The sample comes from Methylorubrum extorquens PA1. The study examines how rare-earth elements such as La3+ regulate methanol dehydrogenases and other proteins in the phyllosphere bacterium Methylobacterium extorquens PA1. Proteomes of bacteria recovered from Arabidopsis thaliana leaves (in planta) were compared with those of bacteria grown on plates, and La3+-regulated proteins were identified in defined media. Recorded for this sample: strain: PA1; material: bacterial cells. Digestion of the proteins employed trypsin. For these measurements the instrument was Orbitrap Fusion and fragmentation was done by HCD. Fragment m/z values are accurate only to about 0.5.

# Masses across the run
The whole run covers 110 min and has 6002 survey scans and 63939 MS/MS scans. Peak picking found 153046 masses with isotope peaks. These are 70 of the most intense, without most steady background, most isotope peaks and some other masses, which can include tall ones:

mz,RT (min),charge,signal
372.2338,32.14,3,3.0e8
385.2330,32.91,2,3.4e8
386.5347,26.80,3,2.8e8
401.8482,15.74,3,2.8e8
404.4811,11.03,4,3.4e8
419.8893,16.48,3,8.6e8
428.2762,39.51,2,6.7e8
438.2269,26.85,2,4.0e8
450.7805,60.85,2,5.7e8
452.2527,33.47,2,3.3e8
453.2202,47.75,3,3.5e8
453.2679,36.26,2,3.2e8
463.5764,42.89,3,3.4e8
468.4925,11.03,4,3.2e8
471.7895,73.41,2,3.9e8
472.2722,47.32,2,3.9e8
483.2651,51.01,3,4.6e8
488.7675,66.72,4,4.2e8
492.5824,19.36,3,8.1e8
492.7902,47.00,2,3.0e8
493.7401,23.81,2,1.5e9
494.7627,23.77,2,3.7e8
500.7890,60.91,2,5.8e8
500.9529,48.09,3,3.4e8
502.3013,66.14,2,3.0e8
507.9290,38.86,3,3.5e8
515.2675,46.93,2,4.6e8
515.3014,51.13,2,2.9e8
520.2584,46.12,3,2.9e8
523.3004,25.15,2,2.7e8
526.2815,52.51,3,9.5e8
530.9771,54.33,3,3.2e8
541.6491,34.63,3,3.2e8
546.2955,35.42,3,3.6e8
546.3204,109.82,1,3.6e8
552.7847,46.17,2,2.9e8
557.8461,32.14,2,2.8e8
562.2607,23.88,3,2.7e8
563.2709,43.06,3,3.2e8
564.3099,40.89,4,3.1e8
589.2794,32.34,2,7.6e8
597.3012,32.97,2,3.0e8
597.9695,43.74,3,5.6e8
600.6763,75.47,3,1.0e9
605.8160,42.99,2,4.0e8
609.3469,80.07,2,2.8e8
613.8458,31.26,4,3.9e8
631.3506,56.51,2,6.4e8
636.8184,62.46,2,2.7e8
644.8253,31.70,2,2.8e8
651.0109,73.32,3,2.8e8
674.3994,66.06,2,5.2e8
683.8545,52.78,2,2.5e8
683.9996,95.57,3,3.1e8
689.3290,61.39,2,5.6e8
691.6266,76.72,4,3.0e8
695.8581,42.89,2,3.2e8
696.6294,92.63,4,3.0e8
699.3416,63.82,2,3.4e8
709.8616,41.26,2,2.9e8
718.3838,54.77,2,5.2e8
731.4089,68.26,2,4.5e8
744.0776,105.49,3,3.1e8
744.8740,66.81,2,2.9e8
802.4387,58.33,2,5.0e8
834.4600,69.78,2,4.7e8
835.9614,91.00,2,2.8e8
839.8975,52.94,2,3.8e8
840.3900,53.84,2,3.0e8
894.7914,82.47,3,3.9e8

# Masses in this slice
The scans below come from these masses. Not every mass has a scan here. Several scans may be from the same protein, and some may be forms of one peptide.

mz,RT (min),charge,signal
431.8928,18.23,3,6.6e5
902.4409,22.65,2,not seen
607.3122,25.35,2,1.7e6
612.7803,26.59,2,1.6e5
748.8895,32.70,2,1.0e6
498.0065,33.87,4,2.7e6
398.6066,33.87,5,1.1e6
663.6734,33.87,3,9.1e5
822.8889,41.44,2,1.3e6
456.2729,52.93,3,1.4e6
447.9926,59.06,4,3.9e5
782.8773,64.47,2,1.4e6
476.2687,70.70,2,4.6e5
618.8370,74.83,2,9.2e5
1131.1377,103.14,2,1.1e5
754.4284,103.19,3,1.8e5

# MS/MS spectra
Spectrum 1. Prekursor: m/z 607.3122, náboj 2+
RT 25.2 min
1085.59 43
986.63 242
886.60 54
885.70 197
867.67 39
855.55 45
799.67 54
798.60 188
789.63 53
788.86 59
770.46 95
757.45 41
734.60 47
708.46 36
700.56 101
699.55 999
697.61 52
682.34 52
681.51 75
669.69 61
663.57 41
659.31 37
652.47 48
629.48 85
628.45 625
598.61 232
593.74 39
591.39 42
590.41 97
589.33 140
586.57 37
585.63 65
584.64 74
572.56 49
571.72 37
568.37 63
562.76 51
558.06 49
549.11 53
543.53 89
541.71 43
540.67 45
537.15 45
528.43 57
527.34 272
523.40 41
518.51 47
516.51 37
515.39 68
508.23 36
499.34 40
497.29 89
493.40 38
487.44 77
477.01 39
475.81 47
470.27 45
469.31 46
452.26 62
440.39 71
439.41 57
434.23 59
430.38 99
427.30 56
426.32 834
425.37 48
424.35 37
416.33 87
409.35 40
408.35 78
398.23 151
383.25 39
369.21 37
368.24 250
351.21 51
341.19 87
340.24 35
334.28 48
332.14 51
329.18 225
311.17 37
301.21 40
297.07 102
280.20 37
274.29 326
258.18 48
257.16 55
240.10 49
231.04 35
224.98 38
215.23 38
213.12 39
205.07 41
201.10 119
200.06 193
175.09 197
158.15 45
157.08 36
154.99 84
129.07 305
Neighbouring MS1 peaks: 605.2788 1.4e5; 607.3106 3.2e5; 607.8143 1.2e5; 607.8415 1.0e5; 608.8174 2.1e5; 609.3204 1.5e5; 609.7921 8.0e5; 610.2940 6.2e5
Peak assignments: {"y1": 175.09, "y4": 426.32, "y5": 527.34, "y6": 628.45, "y7": 699.55, "y8": 798.60, "y11": 1085.59, "y11++": 543.53, "b2": 129.07, "b3": 200.06, "b5": 416.33, "b6": 515.39, "y1-NH3": 158.15, "y7-H2O": 681.51, "b5-H2O": 398.23, "b6-H2O": 497.29, "b7-H2O": 568.37, "b9-H2O": 770.46, "a4": 301.21, "b4 or y3": 329.18, "y9 or b10": 885.70, "precursor-H2O++": 598.61, "y4 isotope": 427.30, "y5 isotope": 528.43, "y6 isotope": 629.48, "y7 isotope": 700.56, "y8 isotope": 799.67}
Top candidate: AGAESVATTPPGR 99%
Source protein: YcjX family protein (KEC54_10125, A0AAX3WK01, Methylorubrum extorquens)

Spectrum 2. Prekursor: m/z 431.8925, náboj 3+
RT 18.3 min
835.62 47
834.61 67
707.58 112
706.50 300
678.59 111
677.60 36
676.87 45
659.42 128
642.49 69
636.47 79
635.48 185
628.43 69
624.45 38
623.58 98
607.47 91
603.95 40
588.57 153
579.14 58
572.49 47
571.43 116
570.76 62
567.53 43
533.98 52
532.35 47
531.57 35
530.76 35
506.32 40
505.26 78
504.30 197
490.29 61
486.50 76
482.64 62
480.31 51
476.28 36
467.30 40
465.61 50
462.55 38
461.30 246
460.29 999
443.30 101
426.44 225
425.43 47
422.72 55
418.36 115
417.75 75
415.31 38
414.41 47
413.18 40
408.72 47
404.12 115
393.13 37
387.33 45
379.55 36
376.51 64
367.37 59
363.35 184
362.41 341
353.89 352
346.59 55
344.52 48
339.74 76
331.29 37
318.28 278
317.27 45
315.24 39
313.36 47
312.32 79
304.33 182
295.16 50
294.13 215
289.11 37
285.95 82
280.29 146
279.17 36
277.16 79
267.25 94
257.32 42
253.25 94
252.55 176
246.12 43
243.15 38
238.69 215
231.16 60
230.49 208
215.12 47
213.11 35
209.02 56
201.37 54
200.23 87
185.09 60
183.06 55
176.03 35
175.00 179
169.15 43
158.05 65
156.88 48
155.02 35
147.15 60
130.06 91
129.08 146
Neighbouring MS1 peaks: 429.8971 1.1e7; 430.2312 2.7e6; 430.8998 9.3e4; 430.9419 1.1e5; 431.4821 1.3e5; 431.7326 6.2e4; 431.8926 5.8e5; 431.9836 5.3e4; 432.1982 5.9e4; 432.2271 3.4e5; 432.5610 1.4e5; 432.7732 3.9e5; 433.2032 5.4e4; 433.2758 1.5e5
Peak assignments: {"y1": 175.00, "y4": 460.29, "y5": 588.57, "y6": 659.42, "b2": 294.13, "b4": 504.30, "b5": 635.48, "b5++": 318.28, "b6": 706.50, "b6++": 353.89, "b7": 834.61, "y4 isotope": 461.30, "b4 isotope": 505.26, "b5 isotope": 636.47, "b6 isotope": 707.58}
Top candidate: HRPLMAQPGMR 99%
Source protein: 8-amino-7-oxononanoate synthase (KEC54_14255, A0AAX3W8N9, Methylorubrum extorquens)

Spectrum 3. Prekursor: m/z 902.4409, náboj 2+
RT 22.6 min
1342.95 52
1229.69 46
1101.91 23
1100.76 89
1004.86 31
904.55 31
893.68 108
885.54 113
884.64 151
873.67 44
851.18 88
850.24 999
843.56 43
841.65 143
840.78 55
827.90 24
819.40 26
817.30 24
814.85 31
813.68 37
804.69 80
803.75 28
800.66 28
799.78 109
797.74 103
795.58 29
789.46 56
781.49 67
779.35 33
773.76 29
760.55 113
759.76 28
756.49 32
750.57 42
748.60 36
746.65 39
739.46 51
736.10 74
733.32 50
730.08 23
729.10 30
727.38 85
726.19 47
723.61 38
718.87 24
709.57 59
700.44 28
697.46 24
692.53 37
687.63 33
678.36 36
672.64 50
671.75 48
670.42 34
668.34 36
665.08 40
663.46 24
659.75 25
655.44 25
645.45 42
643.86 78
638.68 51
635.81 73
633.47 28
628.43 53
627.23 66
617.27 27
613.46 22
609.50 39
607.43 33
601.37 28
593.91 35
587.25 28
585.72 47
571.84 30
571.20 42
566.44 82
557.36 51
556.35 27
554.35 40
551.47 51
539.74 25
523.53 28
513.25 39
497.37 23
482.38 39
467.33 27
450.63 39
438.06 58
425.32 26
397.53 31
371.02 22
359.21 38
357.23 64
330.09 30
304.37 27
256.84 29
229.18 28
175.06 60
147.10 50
Peak assignments: -
Top candidate: not identified

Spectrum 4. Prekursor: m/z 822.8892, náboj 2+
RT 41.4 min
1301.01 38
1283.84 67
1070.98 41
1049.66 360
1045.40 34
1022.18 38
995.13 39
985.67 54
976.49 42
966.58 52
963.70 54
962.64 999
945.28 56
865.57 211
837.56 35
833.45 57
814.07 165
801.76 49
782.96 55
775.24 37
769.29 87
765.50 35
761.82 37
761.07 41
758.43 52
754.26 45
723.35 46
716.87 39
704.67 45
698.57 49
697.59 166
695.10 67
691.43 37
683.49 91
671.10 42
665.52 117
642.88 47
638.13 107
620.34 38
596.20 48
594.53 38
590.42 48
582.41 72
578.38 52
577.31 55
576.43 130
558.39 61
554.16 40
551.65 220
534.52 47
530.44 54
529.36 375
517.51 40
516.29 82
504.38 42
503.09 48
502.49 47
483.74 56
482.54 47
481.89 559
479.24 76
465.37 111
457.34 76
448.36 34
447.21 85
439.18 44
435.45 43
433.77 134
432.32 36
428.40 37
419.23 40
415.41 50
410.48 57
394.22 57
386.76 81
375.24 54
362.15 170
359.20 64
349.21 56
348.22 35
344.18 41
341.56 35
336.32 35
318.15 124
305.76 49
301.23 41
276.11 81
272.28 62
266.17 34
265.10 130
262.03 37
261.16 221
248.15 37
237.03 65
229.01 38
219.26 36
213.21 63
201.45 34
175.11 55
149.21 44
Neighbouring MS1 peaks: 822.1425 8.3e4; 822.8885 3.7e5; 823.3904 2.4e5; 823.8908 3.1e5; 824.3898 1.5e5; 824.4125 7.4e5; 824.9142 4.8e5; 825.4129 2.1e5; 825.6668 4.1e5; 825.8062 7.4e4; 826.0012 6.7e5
Peak assignments: {"y3": 432.32, "y4": 529.36, "y6": 697.59, "y8": 865.57, "y9": 962.64, "y9++": 481.89, "y10": 1049.66, "y12": 1283.84, "b2": 261.16, "b3": 362.15, "b6": 683.49, "y5-H2O": 582.41, "y10-H2O++": 516.29, "b3-H2O": 344.18, "precursor-H2O++": 814.07, "y4 isotope": 530.44, "y6 isotope": 698.57, "y9 isotope": 963.70}
Top candidate: METYASPPAPAPQER 99%
Source protein: Zinc-finger protein (BK022_11980, A0A1S1P0G0, Methylorubrum extorquens)

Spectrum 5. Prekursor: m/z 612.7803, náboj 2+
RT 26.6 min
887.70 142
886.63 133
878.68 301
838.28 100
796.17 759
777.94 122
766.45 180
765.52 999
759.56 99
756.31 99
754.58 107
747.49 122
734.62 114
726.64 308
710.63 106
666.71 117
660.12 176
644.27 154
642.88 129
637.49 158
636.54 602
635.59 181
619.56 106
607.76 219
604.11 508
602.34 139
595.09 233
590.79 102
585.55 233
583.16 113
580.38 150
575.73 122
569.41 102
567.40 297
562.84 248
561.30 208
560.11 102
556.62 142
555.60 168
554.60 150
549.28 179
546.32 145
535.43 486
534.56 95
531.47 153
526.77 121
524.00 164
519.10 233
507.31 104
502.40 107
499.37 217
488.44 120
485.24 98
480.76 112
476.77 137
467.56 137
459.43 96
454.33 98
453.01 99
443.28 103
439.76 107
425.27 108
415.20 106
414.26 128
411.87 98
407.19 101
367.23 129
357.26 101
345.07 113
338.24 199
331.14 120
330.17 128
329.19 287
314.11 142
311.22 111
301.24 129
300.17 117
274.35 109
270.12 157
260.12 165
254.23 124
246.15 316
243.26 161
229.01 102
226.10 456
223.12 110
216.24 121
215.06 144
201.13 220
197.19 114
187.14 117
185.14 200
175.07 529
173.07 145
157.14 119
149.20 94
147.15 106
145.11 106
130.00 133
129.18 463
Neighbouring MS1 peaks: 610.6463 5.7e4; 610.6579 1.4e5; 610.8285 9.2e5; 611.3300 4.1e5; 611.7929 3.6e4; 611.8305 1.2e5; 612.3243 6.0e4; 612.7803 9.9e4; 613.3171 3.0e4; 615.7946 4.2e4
Peak assignments: {"y1": 175.07, "y2": 274.35, "y4": 535.43, "y5": 636.54, "y6": 765.52, "y7": 878.68, "b2": 173.07, "b3": 260.12, "b4-H2O": 329.19, "a2": 145.11, "precursor-H2O++": 604.11, "y5 isotope": 637.49, "y6 isotope": 766.45}
Top candidate: GDSSLETC[Carbamidomethyl]TVR 98%
Source protein: Serine protease (BK022_08940, A0A1S1P1S9, Methylorubrum extorquens)

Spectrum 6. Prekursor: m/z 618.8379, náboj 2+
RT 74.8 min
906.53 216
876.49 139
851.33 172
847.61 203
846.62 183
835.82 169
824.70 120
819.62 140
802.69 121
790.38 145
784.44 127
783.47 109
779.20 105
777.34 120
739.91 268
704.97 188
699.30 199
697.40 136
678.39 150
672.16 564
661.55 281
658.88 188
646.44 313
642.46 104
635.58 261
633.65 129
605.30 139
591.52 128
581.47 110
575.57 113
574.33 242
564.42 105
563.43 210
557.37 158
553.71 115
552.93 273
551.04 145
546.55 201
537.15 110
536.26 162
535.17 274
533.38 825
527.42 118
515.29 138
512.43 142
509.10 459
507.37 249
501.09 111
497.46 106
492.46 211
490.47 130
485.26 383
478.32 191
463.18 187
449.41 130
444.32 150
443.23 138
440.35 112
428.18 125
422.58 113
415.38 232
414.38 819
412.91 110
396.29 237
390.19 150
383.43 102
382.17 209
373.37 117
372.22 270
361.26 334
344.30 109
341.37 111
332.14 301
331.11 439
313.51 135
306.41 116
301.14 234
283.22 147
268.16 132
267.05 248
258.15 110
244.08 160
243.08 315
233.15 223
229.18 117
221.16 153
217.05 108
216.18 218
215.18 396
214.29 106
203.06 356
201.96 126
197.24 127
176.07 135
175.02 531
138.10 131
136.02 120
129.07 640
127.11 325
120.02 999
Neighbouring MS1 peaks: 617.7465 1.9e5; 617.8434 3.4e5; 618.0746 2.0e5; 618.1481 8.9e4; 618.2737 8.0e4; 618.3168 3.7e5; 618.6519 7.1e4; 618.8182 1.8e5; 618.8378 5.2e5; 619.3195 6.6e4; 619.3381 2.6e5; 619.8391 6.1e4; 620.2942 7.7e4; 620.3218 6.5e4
Peak assignments: {"y2": 233.15, "y3": 361.26, "y5": 533.38, "y6": 646.44, "y8": 906.53, "b2": 203.06, "b3": 331.11, "b4": 478.32, "b8": 876.49, "y2-H2O": 215.18, "y5-H2O": 515.29, "a2": 175.02}
Top candidate: AMQFLIGDKLT 99%
Source protein: YcjX family protein (KEC54_10125, A0AAX3WK01, Methylorubrum extorquens)

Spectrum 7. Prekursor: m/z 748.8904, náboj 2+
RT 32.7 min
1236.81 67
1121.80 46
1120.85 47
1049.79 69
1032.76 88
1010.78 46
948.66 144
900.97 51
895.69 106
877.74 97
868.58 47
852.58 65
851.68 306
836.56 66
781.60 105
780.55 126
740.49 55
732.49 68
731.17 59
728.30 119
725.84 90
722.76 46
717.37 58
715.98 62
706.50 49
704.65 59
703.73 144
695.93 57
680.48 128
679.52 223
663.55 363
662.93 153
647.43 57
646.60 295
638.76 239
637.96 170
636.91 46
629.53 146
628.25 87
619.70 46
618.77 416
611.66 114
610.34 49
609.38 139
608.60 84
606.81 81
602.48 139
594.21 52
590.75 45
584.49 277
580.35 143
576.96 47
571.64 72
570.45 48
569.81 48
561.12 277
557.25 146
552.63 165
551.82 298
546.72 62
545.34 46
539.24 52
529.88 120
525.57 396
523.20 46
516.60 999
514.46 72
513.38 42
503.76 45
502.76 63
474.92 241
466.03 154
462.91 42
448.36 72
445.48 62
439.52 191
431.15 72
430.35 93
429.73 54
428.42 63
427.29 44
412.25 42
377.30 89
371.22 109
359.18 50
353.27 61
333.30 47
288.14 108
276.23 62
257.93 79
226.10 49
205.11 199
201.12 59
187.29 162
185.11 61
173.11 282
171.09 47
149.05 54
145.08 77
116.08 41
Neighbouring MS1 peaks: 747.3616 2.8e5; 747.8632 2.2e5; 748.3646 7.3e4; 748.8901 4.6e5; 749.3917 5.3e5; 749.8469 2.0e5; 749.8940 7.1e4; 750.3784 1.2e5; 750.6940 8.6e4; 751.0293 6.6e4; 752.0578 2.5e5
Peak assignments: {"y2": 205.11, "y3": 276.23, "y4": 377.30, "y5": 448.36, "y7": 646.60, "y8": 717.37, "y14++": 662.93, "b2": 173.11, "b5": 428.42, "b6": 584.49, "b8": 780.55, "b9": 851.68, "b10": 948.66, "b10++": 474.92, "b11": 1049.79, "b11++": 525.57, "b12": 1120.85, "b12++": 561.12, "b13++": 611.66, "y2-H2O": 187.29, "y5-H2O": 430.35, "b11-NH3": 1032.76, "b11-H2O++": 516.60, "a2": 145.08, "y7 isotope": 647.43, "b9 isotope": 852.58}
Top candidate: ATPSARPVAPTATADA 99%
Source protein: Glycosyltransferase family 2 protein (KEC54_23610, A0AAX3WEN4, Methylorubrum extorquens)

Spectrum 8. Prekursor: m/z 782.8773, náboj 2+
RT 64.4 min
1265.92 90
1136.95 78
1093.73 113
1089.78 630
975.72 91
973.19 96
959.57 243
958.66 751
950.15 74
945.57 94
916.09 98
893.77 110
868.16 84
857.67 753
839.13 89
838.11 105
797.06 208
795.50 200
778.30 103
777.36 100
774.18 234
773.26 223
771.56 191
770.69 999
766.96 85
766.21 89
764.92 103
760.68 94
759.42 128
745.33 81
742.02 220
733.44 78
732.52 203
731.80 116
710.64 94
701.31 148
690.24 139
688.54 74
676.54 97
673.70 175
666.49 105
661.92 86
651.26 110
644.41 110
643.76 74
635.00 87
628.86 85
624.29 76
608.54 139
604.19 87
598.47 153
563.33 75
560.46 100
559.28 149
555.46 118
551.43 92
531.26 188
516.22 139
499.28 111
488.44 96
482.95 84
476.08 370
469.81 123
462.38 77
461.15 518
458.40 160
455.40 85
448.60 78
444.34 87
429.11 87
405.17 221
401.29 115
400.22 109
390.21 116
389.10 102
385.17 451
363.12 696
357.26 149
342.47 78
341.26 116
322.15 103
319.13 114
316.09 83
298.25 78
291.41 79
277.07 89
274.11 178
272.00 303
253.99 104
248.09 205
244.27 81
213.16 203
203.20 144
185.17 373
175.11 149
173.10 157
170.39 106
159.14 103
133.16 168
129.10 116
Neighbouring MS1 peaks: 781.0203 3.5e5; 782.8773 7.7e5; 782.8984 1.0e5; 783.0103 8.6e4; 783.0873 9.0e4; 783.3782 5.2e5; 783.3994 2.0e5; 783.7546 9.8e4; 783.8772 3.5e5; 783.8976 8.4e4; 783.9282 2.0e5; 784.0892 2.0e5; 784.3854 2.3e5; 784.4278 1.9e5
Peak assignments: {"y4": 390.21, "y5": 461.15, "y7": 673.70, "y8": 770.69, "y9": 857.67, "y10": 958.66, "y11": 1089.78, "b2": 203.20, "b3": 363.12, "b4": 476.08, "b7": 795.50, "y5-NH3": 444.34, "b2-H2O": 185.17, "b4-H2O": 458.40, "b7-H2O": 777.36, "a4": 448.60, "y1 or a2": 175.11, "precursor-H2O++": 774.18, "y8 isotope": 771.56, "y10 isotope": 959.57}
Top candidate: SDC[Carbamidomethyl]LMTSPLVAASGR 99%
Source protein: Transcriptional regulator, Crp/Fnr family (Mchl_5361, B7KWP4, Methylorubrum extorquens)

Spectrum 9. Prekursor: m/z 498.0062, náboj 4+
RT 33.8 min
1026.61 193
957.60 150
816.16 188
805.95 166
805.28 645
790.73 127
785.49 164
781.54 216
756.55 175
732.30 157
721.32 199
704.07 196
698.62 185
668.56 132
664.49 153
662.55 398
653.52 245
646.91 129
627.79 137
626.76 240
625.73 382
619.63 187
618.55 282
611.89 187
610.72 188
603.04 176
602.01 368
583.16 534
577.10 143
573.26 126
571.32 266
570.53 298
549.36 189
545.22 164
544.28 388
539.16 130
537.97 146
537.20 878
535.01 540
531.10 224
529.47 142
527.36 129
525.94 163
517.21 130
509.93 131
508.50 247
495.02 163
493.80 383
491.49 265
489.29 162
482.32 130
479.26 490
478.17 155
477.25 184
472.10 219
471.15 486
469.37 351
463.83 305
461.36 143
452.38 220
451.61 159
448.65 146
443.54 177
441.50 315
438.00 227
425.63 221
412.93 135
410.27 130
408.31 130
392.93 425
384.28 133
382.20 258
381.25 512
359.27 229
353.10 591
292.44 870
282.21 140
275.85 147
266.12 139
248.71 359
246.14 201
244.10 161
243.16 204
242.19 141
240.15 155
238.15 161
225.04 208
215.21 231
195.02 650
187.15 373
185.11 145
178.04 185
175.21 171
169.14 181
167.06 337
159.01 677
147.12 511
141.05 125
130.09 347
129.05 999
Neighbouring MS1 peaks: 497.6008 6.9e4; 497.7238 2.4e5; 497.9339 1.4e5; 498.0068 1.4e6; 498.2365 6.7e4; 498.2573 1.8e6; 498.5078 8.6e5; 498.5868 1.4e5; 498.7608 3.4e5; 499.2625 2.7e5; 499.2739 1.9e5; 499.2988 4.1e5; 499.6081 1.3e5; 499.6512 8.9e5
Peak assignments: {"y1": 147.12, "y2": 246.14, "y3": 359.27, "y4++": 248.71, "y5++": 292.44, "y6": 698.62, "y7": 785.49, "y9": 957.60, "y9++": 479.26, "y12++": 664.49, "y14++": 756.55, "y15++": 805.28, "y15+++": 537.20, "y17+++": 602.01, "y18+++": 625.73, "b2": 187.15, "b4": 381.25, "b6": 549.36, "b7": 662.55, "b9++": 452.38, "b14++": 704.07, "b16++": 816.16, "b2-H2O": 169.14, "a2": 159.01, "b9-H2O++ or y12+++": 443.54, "precursor-H2O++++": 493.80}
Top candidate: DAGHPALKLEGDSDSHIVK 99%
Source protein: Putative sulfur acceptor protein sufE (TK0001_6011, A0A2N9AZ24, Methylorubrum extorquens)

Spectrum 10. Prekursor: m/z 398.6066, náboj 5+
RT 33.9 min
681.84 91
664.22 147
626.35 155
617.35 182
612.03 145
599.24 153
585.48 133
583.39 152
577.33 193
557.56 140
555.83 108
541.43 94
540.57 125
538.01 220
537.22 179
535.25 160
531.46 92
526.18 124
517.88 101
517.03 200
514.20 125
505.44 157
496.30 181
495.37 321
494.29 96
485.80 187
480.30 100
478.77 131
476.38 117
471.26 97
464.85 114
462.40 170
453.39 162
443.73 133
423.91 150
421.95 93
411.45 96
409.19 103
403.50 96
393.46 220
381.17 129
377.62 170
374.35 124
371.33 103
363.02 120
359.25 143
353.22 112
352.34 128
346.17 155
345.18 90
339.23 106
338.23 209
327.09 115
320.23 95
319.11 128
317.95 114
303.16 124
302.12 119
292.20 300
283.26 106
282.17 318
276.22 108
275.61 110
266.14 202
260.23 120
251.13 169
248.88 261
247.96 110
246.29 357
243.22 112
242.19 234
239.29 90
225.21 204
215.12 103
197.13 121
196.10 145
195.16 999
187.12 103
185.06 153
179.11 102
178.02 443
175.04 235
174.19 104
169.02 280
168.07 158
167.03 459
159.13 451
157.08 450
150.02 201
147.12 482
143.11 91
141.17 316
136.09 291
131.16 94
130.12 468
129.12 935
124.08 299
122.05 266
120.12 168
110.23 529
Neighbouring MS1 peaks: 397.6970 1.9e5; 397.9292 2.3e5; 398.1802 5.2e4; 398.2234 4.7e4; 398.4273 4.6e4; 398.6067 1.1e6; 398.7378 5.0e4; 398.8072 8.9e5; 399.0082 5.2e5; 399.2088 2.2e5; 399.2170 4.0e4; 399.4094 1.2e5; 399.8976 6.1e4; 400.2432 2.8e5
The same neutral mass as scan 9, in a different charge state and at about the same time. Recurring here: that scan's b2, b4, y1, y2 and y3.
Peak assignments: {"y1": 147.12, "y2": 246.29, "y3": 359.25, "y5": 583.39, "b2": 187.12, "b4": 381.17, "y1-H2O": 129.12, "a2": 159.13, "H immonium": 110.23}
Top candidate: DAGHPALKLEGDSDSHIVK 99%
Source protein: Putative sulfur acceptor protein sufE (TK0001_6011, A0A2N9AZ24, Methylorubrum extorquens)

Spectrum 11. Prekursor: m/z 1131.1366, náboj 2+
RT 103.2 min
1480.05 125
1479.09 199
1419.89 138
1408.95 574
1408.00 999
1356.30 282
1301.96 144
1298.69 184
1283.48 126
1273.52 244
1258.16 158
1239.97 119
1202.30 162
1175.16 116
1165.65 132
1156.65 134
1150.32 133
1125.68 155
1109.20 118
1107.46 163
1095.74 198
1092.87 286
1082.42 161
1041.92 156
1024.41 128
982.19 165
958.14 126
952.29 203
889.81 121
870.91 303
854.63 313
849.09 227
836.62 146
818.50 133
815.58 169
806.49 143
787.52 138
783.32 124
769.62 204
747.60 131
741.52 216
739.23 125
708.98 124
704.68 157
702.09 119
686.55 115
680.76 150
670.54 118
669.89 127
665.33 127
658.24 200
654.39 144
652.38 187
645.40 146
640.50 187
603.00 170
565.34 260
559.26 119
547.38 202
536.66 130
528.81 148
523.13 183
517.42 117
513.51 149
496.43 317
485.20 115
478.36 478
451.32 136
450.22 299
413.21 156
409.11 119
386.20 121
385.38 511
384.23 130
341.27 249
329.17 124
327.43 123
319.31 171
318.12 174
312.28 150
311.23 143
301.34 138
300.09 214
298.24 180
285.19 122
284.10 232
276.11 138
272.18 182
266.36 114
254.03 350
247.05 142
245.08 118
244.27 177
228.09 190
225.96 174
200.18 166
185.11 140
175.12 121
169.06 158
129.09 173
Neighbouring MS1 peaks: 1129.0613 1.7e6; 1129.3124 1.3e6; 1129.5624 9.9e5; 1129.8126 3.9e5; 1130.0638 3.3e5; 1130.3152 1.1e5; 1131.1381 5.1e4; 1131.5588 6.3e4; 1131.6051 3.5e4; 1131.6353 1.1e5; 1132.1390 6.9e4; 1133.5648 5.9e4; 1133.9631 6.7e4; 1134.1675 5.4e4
Peak assignments: {"y1": 175.12, "y3": 385.38, "y4": 513.51, "y11": 1092.87, "y12": 1239.97, "y14": 1408.00, "y14++": 704.68, "y15": 1479.09, "b5": 496.43, "b7": 670.54, "b9": 854.63, "b5-H2O": 478.36, "b7-H2O": 652.38, "b9-H2O": 836.62, "y3 isotope": 386.20, "y14 isotope": 1408.95, "y15 isotope": 1480.05}
Top candidate: ELGPVSSLAPAFPGAAVALQPLR 90%
Source protein: Nitronate monooxygenase (TK0001_0463, A0A2N9AI67, Methylorubrum extorquens)

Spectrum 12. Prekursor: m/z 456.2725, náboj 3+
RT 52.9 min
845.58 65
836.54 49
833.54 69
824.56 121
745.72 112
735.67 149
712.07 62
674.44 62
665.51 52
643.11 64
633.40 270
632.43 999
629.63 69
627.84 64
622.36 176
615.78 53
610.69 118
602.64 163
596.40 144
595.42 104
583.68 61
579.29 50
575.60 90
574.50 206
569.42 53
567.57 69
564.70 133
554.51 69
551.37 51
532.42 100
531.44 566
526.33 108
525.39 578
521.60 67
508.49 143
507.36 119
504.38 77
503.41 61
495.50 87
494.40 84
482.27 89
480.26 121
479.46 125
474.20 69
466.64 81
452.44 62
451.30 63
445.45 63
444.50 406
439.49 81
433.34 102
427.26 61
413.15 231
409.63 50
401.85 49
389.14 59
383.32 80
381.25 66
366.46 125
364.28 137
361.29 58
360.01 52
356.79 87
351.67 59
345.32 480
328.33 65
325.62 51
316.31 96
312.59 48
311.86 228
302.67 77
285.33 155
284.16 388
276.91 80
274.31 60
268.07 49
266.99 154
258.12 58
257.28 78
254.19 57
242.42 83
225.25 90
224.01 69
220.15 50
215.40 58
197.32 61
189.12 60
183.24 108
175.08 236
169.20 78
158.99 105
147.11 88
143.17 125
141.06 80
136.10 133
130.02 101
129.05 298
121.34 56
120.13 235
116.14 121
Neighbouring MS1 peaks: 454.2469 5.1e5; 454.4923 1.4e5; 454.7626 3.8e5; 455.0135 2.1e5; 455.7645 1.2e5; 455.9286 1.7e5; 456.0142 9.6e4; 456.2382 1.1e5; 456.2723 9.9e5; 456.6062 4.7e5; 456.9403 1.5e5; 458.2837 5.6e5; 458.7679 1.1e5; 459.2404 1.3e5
Peak assignments: {"y1": 175.08, "y2": 274.31, "y3": 345.32, "y4": 444.50, "y5": 531.44, "y6": 632.43, "y7": 745.72, "y9++": 479.46, "b2": 242.42, "b5": 525.39, "b6": 622.36, "b6++": 311.86, "b7": 735.67, "b8": 836.54, "b2-NH3": 225.25, "b5-H2O": 507.36, "y4 isotope": 445.45, "b5 isotope": 526.33, "y5 isotope": 532.42, "y6 isotope": 633.40}
Top candidate: KLPADPLTSVAVR 99%
Source protein: Uncharacterized protein (Mchl_5168, B7KUZ1, Methylorubrum extorquens)

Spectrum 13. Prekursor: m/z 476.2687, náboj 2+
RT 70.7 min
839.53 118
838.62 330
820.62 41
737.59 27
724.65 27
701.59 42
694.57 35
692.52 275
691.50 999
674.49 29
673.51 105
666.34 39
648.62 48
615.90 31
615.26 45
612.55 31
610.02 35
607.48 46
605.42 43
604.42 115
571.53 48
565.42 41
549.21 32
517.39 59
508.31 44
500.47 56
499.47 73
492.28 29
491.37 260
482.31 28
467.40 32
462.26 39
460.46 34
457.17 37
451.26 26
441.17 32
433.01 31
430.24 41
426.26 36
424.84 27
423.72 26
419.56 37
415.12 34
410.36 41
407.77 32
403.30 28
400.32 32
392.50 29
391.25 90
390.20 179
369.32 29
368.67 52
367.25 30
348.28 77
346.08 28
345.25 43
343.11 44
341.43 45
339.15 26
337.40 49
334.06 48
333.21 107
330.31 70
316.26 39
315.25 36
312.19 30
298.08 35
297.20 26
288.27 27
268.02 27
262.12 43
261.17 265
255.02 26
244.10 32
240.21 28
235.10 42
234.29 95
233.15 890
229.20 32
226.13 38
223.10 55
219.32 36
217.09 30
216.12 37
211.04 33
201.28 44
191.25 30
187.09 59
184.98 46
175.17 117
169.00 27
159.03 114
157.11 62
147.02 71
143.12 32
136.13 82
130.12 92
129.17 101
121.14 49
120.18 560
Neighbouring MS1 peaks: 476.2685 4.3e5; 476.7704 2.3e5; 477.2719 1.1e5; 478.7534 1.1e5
Peak assignments: {"y2": 333.21, "y3": 390.20, "y4": 491.37, "y5": 604.42, "y6": 691.50, "y7": 838.62, "b2": 261.17, "b3": 348.28, "y1-H2O": 129.17, "y6-H2O": 673.51, "b3-H2O": 330.31, "a2": 233.15, "F immonium": 120.18, "W immonium": 159.03, "y4 isotope": 492.28, "y5 isotope": 605.42, "y6 isotope": 692.52, "y7 isotope": 839.53}
Top candidate: IFSLTGWK 99%
Source protein: 8-amino-7-oxononanoate synthase (KEC54_14255, A0AAX3W8N9, Methylorubrum extorquens)

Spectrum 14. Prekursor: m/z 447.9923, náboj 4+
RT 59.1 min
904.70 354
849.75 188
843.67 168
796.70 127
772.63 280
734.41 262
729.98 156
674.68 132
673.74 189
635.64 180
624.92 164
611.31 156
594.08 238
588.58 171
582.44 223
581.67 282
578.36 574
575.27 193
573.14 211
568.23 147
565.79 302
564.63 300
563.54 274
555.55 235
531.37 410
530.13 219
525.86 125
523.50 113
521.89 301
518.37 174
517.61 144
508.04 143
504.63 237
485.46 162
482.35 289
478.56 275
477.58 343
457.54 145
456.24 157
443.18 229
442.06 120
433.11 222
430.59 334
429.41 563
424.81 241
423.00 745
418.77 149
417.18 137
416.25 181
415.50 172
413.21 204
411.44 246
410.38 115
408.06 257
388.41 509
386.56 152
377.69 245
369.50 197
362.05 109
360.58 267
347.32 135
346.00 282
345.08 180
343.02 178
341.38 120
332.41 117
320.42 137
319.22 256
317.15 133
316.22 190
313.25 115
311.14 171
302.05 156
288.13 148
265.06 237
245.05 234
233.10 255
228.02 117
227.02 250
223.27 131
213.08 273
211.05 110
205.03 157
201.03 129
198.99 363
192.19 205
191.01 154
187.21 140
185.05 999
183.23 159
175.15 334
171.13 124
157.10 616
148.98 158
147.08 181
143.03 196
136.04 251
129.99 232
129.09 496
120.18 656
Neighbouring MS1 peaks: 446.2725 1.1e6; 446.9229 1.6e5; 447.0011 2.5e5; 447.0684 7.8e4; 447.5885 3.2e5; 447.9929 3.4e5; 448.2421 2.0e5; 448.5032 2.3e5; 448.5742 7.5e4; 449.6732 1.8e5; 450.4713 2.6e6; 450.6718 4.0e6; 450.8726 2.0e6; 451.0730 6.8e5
Peak assignments: {"y1": 175.15, "y3": 416.25, "y8++": 482.35, "y10+++": 388.41, "y14+++": 531.37, "b2": 198.99, "b4": 443.18, "y1-H2O": 157.10, "a2": 171.13, "F immonium": 120.18}
Top candidate: TPDEAIKADGFDLLKR 55% / other 45%
Source protein: Putative sulfur acceptor protein sufE (TK0001_6011, A0A2N9AZ24, Methylorubrum extorquens), if the peptide is right

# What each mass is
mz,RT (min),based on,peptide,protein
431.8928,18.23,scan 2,HRPLMAQPGMR,8-amino-7-oxononanoate synthase (A0AAX3W8N9)
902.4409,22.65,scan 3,unknown,-
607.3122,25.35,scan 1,AGAESVATTPPGR,YcjX family protein (A0AAX3WK01)
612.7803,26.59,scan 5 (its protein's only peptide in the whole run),GDSSLETC[Carbamidomethyl]TVR,Serine protease (A0A1S1P1S9) (rests on one peptide)
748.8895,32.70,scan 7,ATPSARPVAPTATADA,Glycosyltransferase family 2 protein (A0AAX3WEN4)
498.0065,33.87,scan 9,DAGHPALKLEGDSDSHIVK,Putative sulfur acceptor protein sufE (A0A2N9AZ24)
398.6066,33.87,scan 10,DAGHPALKLEGDSDSHIVK,Putative sulfur acceptor protein sufE (A0A2N9AZ24)
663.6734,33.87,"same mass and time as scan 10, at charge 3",DAGHPALKLEGDSDSHIVK,Putative sulfur acceptor protein sufE (A0A2N9AZ24)
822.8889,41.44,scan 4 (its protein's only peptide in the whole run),METYASPPAPAPQER,Zinc-finger protein (A0A1S1P0G0) (rests on one peptide)
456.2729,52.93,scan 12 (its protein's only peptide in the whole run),KLPADPLTSVAVR,Uncharacterized protein (B7KUZ1) (rests on one peptide)
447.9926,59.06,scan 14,TPDEAIKADGFDLLKR (uncertain),"Putative sulfur acceptor protein sufE (A0A2N9AZ24), if the peptide is right"
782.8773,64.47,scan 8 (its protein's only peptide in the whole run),SDC[Carbamidomethyl]LMTSPLVAASGR,"Transcriptional regulator, Crp/Fnr family (B7KWP4) (rests on one peptide)"
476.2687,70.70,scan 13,IFSLTGWK,8-amino-7-oxononanoate synthase (A0AAX3W8N9)
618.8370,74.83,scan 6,AMQFLIGDKLT,YcjX family protein (A0AAX3WK01)
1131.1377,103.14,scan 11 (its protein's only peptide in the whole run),ELGPVSSLAPAFPGAAVALQPLR,Nitronate monooxygenase (A0A2N9AI67) (rests on one peptide)
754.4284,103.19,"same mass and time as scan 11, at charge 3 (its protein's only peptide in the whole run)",ELGPVSSLAPAFPGAAVALQPLR,Nitronate monooxygenase (A0A2N9AI67) (rests on one peptide)

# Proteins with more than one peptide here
- Scans 1 and 6: 2 peptides of YcjX family protein (KEC54_10125, A0AAX3WK01, Methylorubrum extorquens). These scans cover residues 210-222 and 472-482 of its 482 residues.
- Scans 2 and 13: 2 peptides of 8-amino-7-oxononanoate synthase (KEC54_14255, A0AAX3W8N9, Methylorubrum extorquens). These scans cover residues 220-230 and 242-249 of its 394 residues.